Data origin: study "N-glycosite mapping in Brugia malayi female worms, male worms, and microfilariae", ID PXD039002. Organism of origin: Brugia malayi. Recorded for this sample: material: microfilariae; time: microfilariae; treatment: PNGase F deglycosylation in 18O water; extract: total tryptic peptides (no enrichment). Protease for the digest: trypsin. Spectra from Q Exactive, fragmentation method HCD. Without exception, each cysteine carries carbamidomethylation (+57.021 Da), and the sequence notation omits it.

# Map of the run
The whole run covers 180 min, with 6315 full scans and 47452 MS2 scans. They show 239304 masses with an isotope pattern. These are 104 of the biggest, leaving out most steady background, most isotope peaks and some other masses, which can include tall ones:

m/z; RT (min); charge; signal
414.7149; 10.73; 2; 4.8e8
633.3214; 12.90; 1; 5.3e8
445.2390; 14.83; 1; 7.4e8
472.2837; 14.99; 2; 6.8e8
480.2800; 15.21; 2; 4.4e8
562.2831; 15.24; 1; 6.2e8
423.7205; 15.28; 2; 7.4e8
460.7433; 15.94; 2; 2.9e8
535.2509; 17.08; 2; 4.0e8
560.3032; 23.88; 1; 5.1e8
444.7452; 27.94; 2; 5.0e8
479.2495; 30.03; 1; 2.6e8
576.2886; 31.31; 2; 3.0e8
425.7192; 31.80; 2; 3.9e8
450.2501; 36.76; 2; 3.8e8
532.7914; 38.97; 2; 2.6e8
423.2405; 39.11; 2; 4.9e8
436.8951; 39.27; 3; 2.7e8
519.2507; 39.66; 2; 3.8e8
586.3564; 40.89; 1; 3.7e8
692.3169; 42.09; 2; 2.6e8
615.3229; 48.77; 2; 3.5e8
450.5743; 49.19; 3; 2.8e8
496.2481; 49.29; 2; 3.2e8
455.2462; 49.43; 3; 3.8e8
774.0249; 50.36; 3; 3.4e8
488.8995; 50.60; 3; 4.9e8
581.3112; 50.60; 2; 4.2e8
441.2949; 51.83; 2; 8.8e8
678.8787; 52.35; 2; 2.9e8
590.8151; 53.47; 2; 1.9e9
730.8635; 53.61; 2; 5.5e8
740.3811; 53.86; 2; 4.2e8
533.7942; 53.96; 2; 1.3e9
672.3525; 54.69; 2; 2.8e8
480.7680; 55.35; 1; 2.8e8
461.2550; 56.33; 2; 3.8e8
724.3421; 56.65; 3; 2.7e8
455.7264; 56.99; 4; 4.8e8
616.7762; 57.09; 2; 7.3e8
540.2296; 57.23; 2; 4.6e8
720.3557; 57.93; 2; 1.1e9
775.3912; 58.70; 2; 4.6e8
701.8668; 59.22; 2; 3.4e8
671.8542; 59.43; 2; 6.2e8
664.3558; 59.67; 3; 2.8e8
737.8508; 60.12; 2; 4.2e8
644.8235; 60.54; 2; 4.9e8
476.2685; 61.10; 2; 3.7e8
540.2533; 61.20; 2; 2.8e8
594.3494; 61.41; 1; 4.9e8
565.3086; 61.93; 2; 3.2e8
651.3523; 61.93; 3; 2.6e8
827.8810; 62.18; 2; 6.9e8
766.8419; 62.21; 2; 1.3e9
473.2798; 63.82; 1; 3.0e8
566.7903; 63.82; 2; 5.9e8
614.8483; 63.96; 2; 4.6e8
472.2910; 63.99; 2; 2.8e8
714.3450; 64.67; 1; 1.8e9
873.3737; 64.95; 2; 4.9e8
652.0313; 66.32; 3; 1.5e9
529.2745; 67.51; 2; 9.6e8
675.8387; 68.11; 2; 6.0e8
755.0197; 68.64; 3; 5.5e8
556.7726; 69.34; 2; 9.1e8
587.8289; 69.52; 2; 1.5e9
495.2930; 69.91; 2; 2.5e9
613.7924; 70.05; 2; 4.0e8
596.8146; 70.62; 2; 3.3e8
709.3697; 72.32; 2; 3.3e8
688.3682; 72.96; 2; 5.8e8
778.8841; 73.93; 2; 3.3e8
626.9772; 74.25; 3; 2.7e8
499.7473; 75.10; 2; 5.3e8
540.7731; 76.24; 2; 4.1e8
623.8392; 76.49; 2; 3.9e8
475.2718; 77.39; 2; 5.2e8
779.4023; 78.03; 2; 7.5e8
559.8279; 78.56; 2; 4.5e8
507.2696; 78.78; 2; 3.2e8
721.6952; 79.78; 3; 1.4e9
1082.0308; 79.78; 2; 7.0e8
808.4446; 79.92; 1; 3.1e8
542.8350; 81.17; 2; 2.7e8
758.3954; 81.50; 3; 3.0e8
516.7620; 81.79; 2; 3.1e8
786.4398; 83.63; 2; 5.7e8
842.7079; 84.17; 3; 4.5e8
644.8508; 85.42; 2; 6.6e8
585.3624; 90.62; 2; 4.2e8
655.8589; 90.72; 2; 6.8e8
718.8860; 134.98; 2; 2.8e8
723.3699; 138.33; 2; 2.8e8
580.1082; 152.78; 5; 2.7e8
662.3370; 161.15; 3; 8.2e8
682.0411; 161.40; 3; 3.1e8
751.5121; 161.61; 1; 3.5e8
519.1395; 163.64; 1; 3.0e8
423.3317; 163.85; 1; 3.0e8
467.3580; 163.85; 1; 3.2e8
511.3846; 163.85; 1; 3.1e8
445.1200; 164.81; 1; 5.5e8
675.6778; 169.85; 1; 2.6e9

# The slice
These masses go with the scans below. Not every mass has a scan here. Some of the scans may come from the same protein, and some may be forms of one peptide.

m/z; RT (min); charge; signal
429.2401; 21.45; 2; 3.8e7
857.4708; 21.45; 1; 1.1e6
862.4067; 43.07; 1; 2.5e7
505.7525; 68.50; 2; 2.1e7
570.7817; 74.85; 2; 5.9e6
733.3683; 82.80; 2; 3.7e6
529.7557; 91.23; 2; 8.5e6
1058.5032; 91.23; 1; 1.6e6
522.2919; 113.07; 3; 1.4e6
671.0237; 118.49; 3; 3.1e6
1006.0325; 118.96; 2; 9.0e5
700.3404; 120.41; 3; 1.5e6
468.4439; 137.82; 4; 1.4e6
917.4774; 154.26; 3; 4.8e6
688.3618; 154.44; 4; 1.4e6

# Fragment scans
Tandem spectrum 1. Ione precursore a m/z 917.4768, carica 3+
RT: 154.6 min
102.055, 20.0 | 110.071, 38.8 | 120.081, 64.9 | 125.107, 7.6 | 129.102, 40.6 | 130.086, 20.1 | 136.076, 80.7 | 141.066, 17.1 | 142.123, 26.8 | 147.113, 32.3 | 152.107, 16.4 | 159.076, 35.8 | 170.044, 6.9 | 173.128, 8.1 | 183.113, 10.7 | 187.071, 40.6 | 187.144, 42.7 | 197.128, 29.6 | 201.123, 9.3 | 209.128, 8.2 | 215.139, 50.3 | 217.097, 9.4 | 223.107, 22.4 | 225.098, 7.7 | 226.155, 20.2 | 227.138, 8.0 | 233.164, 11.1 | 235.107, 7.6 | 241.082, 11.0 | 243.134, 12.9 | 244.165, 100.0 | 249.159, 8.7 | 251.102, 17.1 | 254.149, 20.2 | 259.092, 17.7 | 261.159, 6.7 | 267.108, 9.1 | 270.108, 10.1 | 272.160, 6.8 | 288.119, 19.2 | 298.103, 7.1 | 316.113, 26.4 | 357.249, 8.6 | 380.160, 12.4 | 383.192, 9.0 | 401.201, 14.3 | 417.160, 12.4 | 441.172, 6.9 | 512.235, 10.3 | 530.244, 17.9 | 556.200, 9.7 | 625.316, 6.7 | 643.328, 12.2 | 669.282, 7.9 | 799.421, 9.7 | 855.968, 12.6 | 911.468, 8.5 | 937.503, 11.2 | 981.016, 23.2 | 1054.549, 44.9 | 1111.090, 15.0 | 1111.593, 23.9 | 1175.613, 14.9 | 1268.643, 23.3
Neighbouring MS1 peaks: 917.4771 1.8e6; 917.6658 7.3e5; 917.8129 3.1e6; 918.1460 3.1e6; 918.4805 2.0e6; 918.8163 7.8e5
ID: LTGEELFSYISALDSSHEITVTIPK
Match confidence: 99%
Protein: BMA-SRP-2 (bma-srp-2, O18656)
Peak annotations: 102.06 Imm-E; 110.07 Imm-H; 120.08 Imm-F; 129.10 y1-H2O+; 130.09 y1-NH3+; 136.08 Imm-Y; 141.07 int TG-H2O; 147.11 y1+; 159.08 int TG; 173.13 int IS-CO; 183.11 int IS-H2O; 187.07 int GE; 187.14 a2+; 197.13 b2-H2O+; 201.12 int IS; 215.14 b2+; 217.10 int FS-H2O; 223.11 int SY-CO; 225.10 int SH; 226.16 y2-H2O+; 227.14 y2-NH3+; 233.16 int LF-CO; 235.11 int FS; 241.08 int EE-H2O; 243.13 int EL; 244.17 y2+; 251.10 int SY; 254.15 b3-H2O+; 259.09 int EE; 261.16 int LF; 267.11 int HE; 270.11 int TGE-H2O; 272.16 b3+; 288.12 int TGE; 298.10 int GEE-H2O; 316.11 int GEE; 357.25 y3+; 383.19 b4-H2O+; 401.20 b4+; 417.16 int TGEE; 441.17 int SSHE; 512.24 b5-H2O+; 530.24 b5+; 625.32 b6-H2O+; 643.33 b6+; 799.42 y15++; 855.97 y16++; 911.47 precursor-H2O+++; 937.50 y17++; 981.02 y18++; 1054.55 y19++; 1111.09 y20++; 1111.59 y20++ M+1; 1175.61 y21++; 1268.64 y23++

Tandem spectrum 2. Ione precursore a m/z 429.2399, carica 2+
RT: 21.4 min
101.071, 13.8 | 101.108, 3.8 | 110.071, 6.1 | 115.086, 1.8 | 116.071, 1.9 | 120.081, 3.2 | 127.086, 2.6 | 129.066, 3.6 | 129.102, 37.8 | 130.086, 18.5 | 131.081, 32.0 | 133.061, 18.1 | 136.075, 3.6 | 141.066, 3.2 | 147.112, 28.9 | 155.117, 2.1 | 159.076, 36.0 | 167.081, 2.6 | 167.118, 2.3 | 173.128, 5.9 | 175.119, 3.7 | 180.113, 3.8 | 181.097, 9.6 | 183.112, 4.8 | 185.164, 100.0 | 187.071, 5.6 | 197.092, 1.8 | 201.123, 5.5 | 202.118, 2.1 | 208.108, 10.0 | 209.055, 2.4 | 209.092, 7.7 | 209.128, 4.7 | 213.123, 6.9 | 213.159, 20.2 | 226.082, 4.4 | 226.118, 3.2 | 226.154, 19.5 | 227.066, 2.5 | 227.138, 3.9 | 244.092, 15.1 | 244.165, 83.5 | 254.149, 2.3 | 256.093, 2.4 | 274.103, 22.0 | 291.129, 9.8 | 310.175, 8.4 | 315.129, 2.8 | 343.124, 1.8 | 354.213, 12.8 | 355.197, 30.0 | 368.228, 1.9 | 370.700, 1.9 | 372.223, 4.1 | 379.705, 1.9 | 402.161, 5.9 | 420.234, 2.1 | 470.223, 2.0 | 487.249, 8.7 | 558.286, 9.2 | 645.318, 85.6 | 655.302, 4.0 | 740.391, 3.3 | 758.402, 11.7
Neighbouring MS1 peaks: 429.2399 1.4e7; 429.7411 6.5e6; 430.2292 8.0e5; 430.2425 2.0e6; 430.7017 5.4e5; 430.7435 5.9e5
ID: VLSADQPK
Match confidence: 99%
Protein: BMA-SRP-2 (bma-srp-2, O18656)
Peak annotations: 101.07 Imm-Q; 101.11 Imm-K; 129.10 y1-H2O+; 130.09 y1-NH3+; 131.08 int SA-CO; 141.07 int SA-H2O; 147.11 y1+; 159.08 int SA; 173.13 int LS-CO; 183.11 int LS-H2O; 185.16 a2+; 187.07 int AD; 201.12 int LS; 213.16 b2+; 226.12 int QP; 226.15 y2-H2O+; 227.14 y2-NH3+; 244.09 int DQ; 244.17 y2+; 256.09 int SAD-H2O; 274.10 int SAD; 315.13 int ADQ; 354.21 y3-H2O+; 355.20 y3-NH3+; 370.70 y7-H2O++; 372.22 y3+; 379.71 y7++; 402.16 int SADQ; 420.23 precursor-H2O++; 470.22 y4-NH3+; 487.25 y4+; 558.29 y5+; 645.32 y6+; 740.39 y7-H2O+; 758.40 y7+

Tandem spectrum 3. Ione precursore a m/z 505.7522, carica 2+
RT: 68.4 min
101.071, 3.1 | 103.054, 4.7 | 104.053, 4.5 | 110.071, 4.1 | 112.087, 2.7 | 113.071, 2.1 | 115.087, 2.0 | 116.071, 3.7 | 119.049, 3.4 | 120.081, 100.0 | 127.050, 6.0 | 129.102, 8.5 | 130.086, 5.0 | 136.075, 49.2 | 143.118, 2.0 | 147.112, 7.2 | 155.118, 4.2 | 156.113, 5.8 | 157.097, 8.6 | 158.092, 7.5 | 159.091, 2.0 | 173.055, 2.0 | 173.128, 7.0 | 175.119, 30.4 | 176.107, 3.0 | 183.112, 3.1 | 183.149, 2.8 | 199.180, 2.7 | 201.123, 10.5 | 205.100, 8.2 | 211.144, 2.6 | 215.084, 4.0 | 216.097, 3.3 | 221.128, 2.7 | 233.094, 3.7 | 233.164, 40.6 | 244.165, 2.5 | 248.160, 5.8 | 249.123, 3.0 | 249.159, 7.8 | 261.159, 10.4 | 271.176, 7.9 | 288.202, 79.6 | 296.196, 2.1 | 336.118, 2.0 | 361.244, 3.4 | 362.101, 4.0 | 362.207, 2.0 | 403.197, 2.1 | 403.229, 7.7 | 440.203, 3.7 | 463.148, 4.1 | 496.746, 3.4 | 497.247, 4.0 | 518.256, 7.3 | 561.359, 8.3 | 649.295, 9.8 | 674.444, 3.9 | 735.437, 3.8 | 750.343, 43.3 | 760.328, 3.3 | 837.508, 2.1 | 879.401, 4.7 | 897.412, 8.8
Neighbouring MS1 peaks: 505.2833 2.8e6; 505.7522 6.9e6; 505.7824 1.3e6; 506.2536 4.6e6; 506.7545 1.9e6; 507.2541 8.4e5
ID: LFTMDDIR
Match confidence: 99%
Protein: BMA-SRP-2 (bma-srp-2, O18656)
Peak annotations: 104.05 Imm-M; 112.09 Imm-R-NH3; 120.08 Imm-F; 158.09 y1-NH3+; 175.12 y1+; 205.10 int TM-CO; 215.08 int TM-H2O; 221.13 int FT-CO; 233.09 int TM; 233.16 a2+; 249.12 int FT; 261.16 b2+; 271.18 y2-NH3+; 288.20 y2+; 362.10 int MDD; 362.21 b3+; 403.23 y3+; 440.20 y7-H2O++; 463.15 int TMDD; 496.75 precursor-H2O++; 497.25 precursor-H2O++ M+1; 518.26 y4+; 649.30 y5+; 750.34 y6+; 879.40 y7-H2O+; 897.41 y7+

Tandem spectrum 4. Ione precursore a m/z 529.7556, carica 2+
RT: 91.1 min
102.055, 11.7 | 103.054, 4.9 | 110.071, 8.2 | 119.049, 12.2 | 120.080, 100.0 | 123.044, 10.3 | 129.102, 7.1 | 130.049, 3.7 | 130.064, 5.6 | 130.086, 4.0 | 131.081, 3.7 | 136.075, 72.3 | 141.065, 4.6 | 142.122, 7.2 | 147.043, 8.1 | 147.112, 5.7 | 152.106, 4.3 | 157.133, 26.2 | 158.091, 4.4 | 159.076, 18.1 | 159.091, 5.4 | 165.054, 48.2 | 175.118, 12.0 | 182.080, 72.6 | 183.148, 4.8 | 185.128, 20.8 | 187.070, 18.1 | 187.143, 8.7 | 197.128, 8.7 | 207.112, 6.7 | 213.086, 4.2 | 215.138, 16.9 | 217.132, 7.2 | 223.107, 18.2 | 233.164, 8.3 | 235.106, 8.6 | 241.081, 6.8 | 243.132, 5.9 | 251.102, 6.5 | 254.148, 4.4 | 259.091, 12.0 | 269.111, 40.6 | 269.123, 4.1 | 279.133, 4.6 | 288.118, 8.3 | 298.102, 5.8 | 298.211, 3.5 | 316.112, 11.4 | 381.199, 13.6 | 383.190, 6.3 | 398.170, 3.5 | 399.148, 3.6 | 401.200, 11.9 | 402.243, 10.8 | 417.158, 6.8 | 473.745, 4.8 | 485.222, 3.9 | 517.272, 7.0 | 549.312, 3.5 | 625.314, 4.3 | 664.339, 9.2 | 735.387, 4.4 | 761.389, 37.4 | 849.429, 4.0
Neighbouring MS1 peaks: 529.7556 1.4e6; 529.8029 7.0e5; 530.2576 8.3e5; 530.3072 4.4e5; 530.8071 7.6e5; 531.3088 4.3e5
ID: LTGEELFSY
Match confidence: 98%
Protein: BMA-SRP-2 (bma-srp-2, O18656)
Peak annotations: 102.06 Imm-E; 120.08 Imm-F; 131.08 int TG-CO; 136.08 Imm-Y; 141.07 int TG-H2O; 159.08 int TG; 182.08 y1+; 187.07 int GE; 187.14 a2+; 197.13 b2-H2O+; 207.11 int FS-CO; 215.14 b2+; 235.11 int FS; 241.08 int EE-H2O; 243.13 int EL; 251.10 y2-H2O+; 254.15 b3-H2O+; 259.09 int EE; 269.11 y2+; 288.12 int TGE; 298.10 int GEE-H2O; 316.11 int GEE; 383.19 b4-H2O+; 398.17 y3-H2O+; 401.20 b4+; 417.16 int TGEE; 625.31 b6-H2O+

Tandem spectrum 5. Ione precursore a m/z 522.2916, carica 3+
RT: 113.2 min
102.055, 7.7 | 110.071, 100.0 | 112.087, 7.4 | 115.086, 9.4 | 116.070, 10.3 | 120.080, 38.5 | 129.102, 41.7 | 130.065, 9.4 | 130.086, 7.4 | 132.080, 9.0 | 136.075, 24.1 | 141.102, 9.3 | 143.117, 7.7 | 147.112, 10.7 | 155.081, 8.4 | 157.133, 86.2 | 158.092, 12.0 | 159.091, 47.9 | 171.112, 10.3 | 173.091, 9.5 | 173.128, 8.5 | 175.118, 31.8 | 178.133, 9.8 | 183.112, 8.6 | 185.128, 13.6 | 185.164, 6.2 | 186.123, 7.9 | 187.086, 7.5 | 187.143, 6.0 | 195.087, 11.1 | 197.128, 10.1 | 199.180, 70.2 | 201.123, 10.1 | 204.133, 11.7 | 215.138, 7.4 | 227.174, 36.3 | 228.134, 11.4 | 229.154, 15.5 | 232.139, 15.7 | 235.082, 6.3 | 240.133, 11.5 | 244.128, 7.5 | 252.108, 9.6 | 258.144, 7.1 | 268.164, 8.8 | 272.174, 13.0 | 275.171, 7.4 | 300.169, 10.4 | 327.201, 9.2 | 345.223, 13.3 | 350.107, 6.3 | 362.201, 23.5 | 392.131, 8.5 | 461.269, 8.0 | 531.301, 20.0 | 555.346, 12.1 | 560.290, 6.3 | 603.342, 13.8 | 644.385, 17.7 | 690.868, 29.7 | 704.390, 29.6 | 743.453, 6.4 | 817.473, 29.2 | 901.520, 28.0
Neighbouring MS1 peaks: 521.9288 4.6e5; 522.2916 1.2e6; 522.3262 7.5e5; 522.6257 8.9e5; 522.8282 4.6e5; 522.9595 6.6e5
ID: AIIDNHGTVLWIGR
Match confidence: 99%
Protein: BMA-SRP-2 (bma-srp-2, O18656)
Peak annotations: 110.07 Imm-H; 112.09 Imm-R-NH3; 157.13 a2+; 158.09 y1-NH3+; 159.09 Imm-W; 175.12 y1+; 185.13 b2+; 232.14 y2+; 240.13 int GTV-H2O; 258.14 int GTV; 345.22 y3+; 531.30 y4+; 644.39 y5+; 690.87 y12++; 743.45 y6+; 901.52 y8+

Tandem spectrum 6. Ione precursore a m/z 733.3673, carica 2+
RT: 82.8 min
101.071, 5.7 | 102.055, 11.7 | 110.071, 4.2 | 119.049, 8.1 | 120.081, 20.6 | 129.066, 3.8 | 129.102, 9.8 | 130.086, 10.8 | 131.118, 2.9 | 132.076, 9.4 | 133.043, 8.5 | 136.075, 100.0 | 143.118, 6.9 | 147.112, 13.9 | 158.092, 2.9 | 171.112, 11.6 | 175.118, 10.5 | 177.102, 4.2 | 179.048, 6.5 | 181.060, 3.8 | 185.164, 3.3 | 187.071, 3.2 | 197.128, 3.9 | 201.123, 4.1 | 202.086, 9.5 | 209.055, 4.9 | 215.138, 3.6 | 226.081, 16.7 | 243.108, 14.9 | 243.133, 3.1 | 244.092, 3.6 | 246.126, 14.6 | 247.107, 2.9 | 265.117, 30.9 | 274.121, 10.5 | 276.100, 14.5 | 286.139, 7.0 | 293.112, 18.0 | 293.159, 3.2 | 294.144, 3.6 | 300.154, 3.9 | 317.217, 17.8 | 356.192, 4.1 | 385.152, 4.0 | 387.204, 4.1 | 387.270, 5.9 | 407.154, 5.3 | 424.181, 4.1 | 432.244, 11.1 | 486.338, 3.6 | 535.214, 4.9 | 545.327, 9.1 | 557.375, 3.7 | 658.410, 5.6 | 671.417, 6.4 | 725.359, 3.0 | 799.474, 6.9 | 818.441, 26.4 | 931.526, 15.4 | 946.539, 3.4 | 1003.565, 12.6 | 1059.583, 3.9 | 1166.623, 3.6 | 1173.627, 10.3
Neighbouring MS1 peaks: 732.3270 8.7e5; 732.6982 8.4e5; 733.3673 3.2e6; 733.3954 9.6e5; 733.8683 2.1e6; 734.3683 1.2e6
ID: YENQICLLN[Deamidated]GLK
Match confidence: 90%
Protein: BMA-SRP-2 (bma-srp-2, O18656)
Peak annotations: 101.07 Imm-Q; 102.06 Imm-E; 129.10 y1-H2O+; 130.09 y1-NH3+; 133.04 Imm-C(cam); 136.08 Imm-Y; 143.12 int GL-CO; 147.11 y1+; 171.11 int GL; 226.08 int EN-H2O; 243.11 int NQ; 244.09 int EN; 246.13 int IC-CO; 265.12 a2+; 274.12 int IC; 286.14 int LN[Deamidated]G; 293.11 b2+; 317.22 y3+; 356.19 int NQI; 387.20 int ICL; 407.15 b3+; 432.24 y4+; 535.21 b4+; 545.33 y5+; 658.41 y6+; 818.44 y7+; 931.53 y8+; 1059.58 y9+; 1173.63 y10+

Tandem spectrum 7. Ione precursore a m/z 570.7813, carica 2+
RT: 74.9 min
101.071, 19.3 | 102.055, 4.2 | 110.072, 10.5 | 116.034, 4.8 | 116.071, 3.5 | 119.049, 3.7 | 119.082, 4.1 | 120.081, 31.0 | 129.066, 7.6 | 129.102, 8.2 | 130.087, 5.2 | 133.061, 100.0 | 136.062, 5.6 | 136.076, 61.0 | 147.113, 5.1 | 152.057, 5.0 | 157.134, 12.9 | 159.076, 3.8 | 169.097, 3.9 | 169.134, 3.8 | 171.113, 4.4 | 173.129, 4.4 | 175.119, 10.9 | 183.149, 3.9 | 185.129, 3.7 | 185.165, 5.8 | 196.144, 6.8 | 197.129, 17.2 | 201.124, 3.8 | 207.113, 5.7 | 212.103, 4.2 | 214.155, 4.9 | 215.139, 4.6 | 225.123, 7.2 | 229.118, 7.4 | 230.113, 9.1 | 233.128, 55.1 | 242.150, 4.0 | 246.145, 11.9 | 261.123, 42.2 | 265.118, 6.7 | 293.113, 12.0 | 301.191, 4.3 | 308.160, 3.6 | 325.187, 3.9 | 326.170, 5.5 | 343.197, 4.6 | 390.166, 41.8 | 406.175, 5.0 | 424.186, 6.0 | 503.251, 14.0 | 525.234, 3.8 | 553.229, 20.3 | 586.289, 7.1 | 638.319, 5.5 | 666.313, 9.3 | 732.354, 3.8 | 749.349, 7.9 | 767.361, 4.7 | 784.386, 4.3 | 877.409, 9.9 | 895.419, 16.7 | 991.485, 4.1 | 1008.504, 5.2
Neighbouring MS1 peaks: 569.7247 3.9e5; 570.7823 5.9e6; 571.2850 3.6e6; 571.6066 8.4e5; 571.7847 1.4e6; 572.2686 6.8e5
ID: YPYELTQIN
Match confidence: 99%
Protein: BMA-SRP-2 (bma-srp-2, O18656)
Peak annotations: 101.07 Imm-Q; 102.06 Imm-E; 116.03 y1-NH3+; 133.06 y1+; 136.08 Imm-Y; 197.13 int LT-H2O; 212.10 int TQ-H2O; 214.16 int QI-CO; 215.14 int LT; 229.12 y2-NH3+; 230.11 int TQ; 233.13 a2+; 242.15 int QI; 246.15 y2+; 261.12 b2+; 265.12 int YE-CO; 293.11 int YE; 325.19 int LTQ-H2O; 343.20 int LTQ; 390.17 int PYE; 406.18 b3-H2O+; 424.19 b3+; 503.25 int PYEL; 525.23 a4+; 553.23 b4+; 638.32 a5+; 666.31 b5+; 732.35 int PYELTQ; 749.35 b6-H2O+; 767.36 b6+; 877.41 b7-H2O+; 895.42 b7+; 991.49 b8-NH3+; 1008.50 b8+

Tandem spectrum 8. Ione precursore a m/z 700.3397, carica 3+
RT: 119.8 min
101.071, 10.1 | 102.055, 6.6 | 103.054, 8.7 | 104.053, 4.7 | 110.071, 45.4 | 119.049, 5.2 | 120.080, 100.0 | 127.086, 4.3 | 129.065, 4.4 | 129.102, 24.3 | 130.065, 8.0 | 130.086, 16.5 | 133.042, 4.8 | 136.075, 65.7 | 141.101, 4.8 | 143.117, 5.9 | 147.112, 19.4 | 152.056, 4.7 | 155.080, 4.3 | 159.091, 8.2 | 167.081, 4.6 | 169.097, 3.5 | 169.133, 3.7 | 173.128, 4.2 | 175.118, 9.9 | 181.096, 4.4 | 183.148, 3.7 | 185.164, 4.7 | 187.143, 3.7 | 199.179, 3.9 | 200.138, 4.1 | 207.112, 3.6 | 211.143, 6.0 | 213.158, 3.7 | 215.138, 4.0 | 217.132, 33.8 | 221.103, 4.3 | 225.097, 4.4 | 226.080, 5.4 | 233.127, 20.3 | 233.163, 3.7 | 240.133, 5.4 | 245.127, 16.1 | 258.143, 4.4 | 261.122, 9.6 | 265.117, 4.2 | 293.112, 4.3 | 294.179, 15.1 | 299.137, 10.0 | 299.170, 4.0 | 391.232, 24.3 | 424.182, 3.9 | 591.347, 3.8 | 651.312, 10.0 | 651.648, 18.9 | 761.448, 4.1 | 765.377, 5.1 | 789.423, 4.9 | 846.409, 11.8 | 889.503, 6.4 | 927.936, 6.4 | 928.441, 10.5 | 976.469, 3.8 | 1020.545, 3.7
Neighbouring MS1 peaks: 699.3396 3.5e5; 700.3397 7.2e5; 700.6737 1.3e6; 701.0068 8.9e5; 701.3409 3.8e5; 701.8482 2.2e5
ID: FPYYENQHMQAVSLPFK
Match confidence: 99%
Protein: BMA-SRP-2 (bma-srp-2, O18656)
Peak annotations: 101.07 Imm-Q; 102.06 Imm-E; 104.05 Imm-M; 110.07 Imm-H; 120.08 Imm-F; 129.10 y1-H2O+; 130.09 y1-NH3+; 136.08 Imm-Y; 147.11 y1+; 183.15 int LP-CO; 211.14 int LP; 217.13 a2+; 233.13 int PY-CO; 240.13 int AVS-H2O; 245.13 b2+; 258.14 int AVS; 261.12 int PY; 265.12 int YE-CO; 293.11 int YE; 294.18 y2+; 299.17 int QAV; 391.23 y3+; 424.18 int PYY; 591.35 y5+; 651.31 y16+++; 651.65 y16+++ M+1; 761.45 y7+; 846.41 y14++; 889.50 y8+; 927.94 y15++; 928.44 y15++ M+1; 976.47 y16++; 1020.55 y9+

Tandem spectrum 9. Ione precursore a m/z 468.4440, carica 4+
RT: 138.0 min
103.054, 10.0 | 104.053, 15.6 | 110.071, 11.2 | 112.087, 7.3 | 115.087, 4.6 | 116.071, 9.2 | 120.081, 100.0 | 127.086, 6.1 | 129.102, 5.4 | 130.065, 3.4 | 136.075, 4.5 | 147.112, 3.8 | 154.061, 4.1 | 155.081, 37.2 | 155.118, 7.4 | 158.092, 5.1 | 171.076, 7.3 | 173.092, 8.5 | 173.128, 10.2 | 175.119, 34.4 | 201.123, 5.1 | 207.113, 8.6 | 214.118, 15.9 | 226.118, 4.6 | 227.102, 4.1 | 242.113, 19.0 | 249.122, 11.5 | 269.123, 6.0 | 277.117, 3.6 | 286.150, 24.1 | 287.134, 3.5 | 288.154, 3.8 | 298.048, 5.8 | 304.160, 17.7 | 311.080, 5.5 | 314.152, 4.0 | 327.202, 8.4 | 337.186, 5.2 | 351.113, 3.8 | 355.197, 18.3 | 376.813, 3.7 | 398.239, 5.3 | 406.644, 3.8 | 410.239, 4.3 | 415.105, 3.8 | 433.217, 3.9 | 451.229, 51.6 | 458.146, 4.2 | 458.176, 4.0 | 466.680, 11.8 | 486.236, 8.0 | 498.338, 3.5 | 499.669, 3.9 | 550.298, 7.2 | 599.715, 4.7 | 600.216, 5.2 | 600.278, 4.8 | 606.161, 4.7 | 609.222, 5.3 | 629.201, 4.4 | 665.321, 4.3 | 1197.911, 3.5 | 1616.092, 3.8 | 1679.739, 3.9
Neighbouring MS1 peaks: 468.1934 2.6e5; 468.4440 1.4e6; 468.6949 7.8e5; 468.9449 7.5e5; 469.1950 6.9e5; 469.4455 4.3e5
ID: unassigned

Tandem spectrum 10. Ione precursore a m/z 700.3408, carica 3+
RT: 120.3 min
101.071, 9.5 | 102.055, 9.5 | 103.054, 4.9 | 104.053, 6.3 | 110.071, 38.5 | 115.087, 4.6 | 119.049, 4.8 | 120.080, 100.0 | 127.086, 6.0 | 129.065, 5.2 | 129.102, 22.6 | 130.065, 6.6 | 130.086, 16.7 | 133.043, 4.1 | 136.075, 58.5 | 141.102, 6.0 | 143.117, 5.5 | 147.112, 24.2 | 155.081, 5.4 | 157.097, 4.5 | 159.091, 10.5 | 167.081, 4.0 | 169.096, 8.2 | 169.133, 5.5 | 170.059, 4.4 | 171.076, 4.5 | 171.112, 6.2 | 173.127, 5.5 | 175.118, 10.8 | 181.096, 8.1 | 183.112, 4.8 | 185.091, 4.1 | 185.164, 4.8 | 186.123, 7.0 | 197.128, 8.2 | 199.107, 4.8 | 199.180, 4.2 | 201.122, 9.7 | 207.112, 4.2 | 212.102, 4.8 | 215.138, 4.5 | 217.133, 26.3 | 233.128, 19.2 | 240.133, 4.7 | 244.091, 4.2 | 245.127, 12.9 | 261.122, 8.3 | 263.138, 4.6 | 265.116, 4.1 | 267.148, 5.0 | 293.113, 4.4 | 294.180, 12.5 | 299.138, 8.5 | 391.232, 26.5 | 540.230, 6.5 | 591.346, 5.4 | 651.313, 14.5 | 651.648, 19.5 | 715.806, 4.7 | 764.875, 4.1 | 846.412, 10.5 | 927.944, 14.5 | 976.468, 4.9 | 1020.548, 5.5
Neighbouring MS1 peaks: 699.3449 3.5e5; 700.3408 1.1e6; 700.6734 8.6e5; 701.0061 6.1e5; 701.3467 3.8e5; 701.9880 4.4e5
The same precursor as scan 8. Recurring here: that scan's y2+, y3+, y5+, y9+, y14++, y15++, y16++ and y16+++.
ID: FPYYENQHMQAVSLPFK
Match confidence: 99%
Protein: BMA-SRP-2 (bma-srp-2, O18656)
Peak annotations: 101.07 Imm-Q; 102.06 Imm-E; 104.05 Imm-M; 110.07 Imm-H; 120.08 Imm-F; 129.10 y1-H2O+; 130.09 y1-NH3+; 136.08 Imm-Y; 143.12 int AV-CO; 147.11 y1+; 171.11 int AV; 173.13 int SL-CO; 183.11 int SL-H2O; 201.12 int SL; 217.13 a2+; 233.13 int PY-CO; 244.09 int EN; 245.13 b2+; 261.12 int PY; 265.12 int YE-CO; 293.11 int YE; 294.18 y2+; 391.23 y3+; 540.23 b8++; 591.35 y5+; 651.31 y16+++; 651.65 y16+++ M+1; 764.88 y13++; 846.41 y14++; 927.94 y15++; 976.47 y16++; 1020.55 y9+

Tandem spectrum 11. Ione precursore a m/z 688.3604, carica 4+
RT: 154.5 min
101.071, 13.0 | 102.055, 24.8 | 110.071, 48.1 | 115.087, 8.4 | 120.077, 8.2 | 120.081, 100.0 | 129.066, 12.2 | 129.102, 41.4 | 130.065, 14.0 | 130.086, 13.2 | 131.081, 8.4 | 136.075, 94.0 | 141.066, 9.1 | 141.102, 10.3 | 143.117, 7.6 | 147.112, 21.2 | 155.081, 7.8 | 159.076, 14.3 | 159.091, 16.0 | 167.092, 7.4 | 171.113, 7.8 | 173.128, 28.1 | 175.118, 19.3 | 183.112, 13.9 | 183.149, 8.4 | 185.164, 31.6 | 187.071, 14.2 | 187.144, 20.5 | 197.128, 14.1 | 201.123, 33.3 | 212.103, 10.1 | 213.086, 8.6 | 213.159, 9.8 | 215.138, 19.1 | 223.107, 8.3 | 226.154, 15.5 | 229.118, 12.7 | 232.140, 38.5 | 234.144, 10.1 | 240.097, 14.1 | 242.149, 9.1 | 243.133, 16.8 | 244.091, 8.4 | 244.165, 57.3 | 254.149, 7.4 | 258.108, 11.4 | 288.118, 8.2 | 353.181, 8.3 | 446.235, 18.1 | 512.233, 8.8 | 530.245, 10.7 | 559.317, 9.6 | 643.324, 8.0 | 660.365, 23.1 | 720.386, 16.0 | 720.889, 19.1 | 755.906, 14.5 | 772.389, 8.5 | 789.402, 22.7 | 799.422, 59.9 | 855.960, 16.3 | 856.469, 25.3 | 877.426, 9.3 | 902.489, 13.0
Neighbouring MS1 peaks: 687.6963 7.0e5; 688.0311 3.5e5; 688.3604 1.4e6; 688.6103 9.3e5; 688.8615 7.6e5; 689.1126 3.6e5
The same neutral mass as scan 1, in a different charge state and at about the same time. The peaks in common include that scan's b2+, b5+, b6+, y1+, y2+, y15++ and y16++.
ID: LTGEELFSYISALDSSHEITVTIPK
Match confidence: 90%
Protein: BMA-SRP-2 (bma-srp-2, O18656)
Peak annotations: 102.06 Imm-E; 110.07 Imm-H; 120.08 Imm-F; 129.10 y1-H2O+; 130.09 y1-NH3+; 131.08 int TG-CO; 136.08 Imm-Y; 141.07 int TG-H2O; 147.11 y1+; 159.08 int TG; 187.07 int GE; 187.14 a2+; 197.13 b2-H2O+; 215.14 b2+; 226.15 y2-H2O+; 229.12 int LD; 243.13 int EL; 244.17 y2+; 254.15 b3-H2O+; 288.12 int TGE; 512.23 b5-H2O+; 530.25 b5+; 643.32 b6+; 720.39 y13++; 720.89 y13++ M+1; 755.91 y14++; 772.39 b7-H2O+; 799.42 y15++; 855.96 y16++; 856.47 y16++ M+1; 877.43 b8+
Probable second peptide in the scan: VTTSTADILEQLETIVDGR, 3+, precursor 687.70. Ions: 175.12 y1+; 201.12 b2+; 232.14 y2+; 446.24 y4+; 559.32 y5+; 660.37 y6+; 789.40 y7+; 902.49 y8+

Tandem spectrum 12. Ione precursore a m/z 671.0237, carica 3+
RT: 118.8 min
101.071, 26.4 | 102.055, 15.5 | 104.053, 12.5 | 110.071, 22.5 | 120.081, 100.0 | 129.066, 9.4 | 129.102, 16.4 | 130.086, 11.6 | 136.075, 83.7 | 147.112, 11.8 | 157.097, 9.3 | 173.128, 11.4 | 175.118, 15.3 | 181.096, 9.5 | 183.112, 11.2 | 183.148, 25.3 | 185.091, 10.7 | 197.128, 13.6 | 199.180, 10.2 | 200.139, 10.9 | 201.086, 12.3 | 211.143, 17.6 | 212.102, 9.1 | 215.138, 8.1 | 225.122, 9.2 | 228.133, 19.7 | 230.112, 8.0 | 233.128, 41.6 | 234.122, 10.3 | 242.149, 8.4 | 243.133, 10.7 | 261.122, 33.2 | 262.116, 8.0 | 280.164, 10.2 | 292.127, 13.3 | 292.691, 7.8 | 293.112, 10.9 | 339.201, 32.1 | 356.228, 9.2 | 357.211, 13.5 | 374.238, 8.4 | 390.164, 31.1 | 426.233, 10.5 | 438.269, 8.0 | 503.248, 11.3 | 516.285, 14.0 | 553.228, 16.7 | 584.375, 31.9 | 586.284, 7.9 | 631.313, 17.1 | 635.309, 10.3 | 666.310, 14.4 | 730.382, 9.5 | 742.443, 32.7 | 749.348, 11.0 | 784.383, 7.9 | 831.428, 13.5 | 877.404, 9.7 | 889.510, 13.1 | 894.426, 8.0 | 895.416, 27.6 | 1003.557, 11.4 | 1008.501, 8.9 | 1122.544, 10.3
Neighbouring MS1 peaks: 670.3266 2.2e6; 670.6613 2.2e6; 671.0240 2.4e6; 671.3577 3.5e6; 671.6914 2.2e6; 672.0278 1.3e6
Compared with scan 7, this peptide measures about 870.50 Da heavier. The peaks in common include scan 7's b2+, b4+, b5+, b7+ and b8+. Moved by the same mass: that scan's y1+ to 1003.56 (y9+ here).
ID: YPYELTQINFASPLQVK
Match confidence: 98%
Protein: BMA-SRP-2 (bma-srp-2, O18656)
Peak annotations: 101.07 Imm-Q; 102.06 Imm-E; 120.08 Imm-F; 129.10 y1-H2O+; 130.09 y1-NH3+; 136.08 Imm-Y; 147.11 y1+; 157.10 int SP-CO; 183.15 int PL-CO; 185.09 int SP; 197.13 int LT-H2O; 200.14 int IN-CO; 211.14 int PL; 212.10 int TQ-H2O; 215.14 int LT; 225.12 int EL-H2O; 228.13 int IN; 230.11 int TQ; 233.13 a2+; 234.12 int NF-CO; 242.15 int QI; 243.13 int EL; 261.12 b2+; 262.12 int NF; 292.69 y5++; 293.11 int YE; 339.20 int PLQ; 356.23 y3-H2O+; 357.21 y3-NH3+; 374.24 y3+; 390.16 int PYE; 426.23 int SPLQ; 438.27 int PLQV; 503.25 int PYEL; 553.23 b4+; 584.38 y5+; 666.31 b5+; 742.44 y7+; 749.35 b6-H2O+; 877.40 b7-H2O+; 889.51 y8+; 895.42 b7+; 1003.56 y9+; 1008.50 b8+; 1122.54 b9+

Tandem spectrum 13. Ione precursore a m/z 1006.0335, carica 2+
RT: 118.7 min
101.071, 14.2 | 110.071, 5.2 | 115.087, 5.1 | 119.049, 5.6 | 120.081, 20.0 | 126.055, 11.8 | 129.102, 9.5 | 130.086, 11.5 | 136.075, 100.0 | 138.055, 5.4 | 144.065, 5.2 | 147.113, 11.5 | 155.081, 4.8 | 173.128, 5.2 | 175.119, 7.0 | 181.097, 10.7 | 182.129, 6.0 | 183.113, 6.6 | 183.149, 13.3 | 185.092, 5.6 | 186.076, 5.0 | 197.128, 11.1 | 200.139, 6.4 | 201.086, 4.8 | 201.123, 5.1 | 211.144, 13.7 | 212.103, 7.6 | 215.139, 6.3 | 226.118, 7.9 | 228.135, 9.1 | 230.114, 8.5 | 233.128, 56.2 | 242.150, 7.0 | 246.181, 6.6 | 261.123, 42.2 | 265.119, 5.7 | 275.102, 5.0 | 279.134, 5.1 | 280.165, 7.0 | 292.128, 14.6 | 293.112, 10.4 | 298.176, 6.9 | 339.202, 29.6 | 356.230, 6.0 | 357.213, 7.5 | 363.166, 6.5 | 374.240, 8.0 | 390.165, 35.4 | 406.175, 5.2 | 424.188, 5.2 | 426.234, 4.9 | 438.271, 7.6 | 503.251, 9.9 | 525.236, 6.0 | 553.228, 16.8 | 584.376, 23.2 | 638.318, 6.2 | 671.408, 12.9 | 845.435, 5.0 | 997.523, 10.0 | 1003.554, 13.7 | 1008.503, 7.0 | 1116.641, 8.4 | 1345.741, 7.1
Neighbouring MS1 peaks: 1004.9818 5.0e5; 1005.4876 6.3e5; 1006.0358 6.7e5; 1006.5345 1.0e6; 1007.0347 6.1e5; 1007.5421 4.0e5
Same neutral mass as scan 12, at another charge and at about the same time. Shared peaks include scan 12's b2+, b4+, b8+, y1+, y3+, y5+ and y9+.
ID: YPYELTQINFASPLQVK
Match confidence: 99%
Protein: BMA-SRP-2 (bma-srp-2, O18656)
Peak annotations: 101.07 Imm-Q; 120.08 Imm-F; 129.10 y1-H2O+; 130.09 y1-NH3+; 136.08 Imm-Y; 147.11 y1+; 183.15 int PL-CO; 185.09 int SP; 197.13 int LT-H2O; 200.14 int IN-CO; 211.14 int PL; 212.10 int TQ-H2O; 215.14 int LT; 228.14 int IN; 230.11 int TQ; 233.13 a2+; 242.15 int QI; 246.18 y2+; 261.12 b2+; 265.12 int YE-CO; 275.10 int YE-H2O; 280.17 int SPL-H2O; 293.11 int YE; 298.18 int SPL; 339.20 int PLQ; 356.23 y3-H2O+; 357.21 y3-NH3+; 374.24 y3+; 390.17 int PYE; 406.18 b3-H2O+; 424.19 b3+; 426.23 int SPLQ; 438.27 int PLQV; 503.25 int PYEL; 525.24 a4+; 553.23 b4+; 584.38 y5+; 671.41 y6+; 997.52 precursor-NH3++; 1003.55 y9+; 1008.50 b8+; 1116.64 y10+; 1345.74 y12+

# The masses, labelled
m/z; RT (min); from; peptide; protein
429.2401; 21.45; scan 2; VLSADQPK; bma-srp-2
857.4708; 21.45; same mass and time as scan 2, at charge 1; VLSADQPK; bma-srp-2
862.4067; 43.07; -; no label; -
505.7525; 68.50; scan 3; LFTMDDIR; bma-srp-2
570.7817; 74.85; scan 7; YPYELTQIN; bma-srp-2
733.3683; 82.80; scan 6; YENQICLLN[Deamidated]GLK; bma-srp-2
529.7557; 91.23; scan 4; LTGEELFSY; bma-srp-2
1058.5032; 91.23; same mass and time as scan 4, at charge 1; LTGEELFSY; bma-srp-2
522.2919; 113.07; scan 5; AIIDNHGTVLWIGR; bma-srp-2
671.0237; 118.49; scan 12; YPYELTQINFASPLQVK; bma-srp-2
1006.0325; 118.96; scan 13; YPYELTQINFASPLQVK; bma-srp-2
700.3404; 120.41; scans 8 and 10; FPYYENQHMQAVSLPFK; bma-srp-2
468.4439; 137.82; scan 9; no label; -
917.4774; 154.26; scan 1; LTGEELFSYISALDSSHEITVTIPK; bma-srp-2
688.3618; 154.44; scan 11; LTGEELFSYISALDSSHEITVTIPK; bma-srp-2

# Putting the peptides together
- Scans 1, 2, 3, 4, 5, 6, 7, 8, 10, 11, 12 and 13: 9 peptides of BMA-SRP-2 (bma-srp-2, O18656). These scans cover residues 90-97, 147-163, 237-253, 277-301, 304-315, 337-344 and 386-399 of its 428 residues.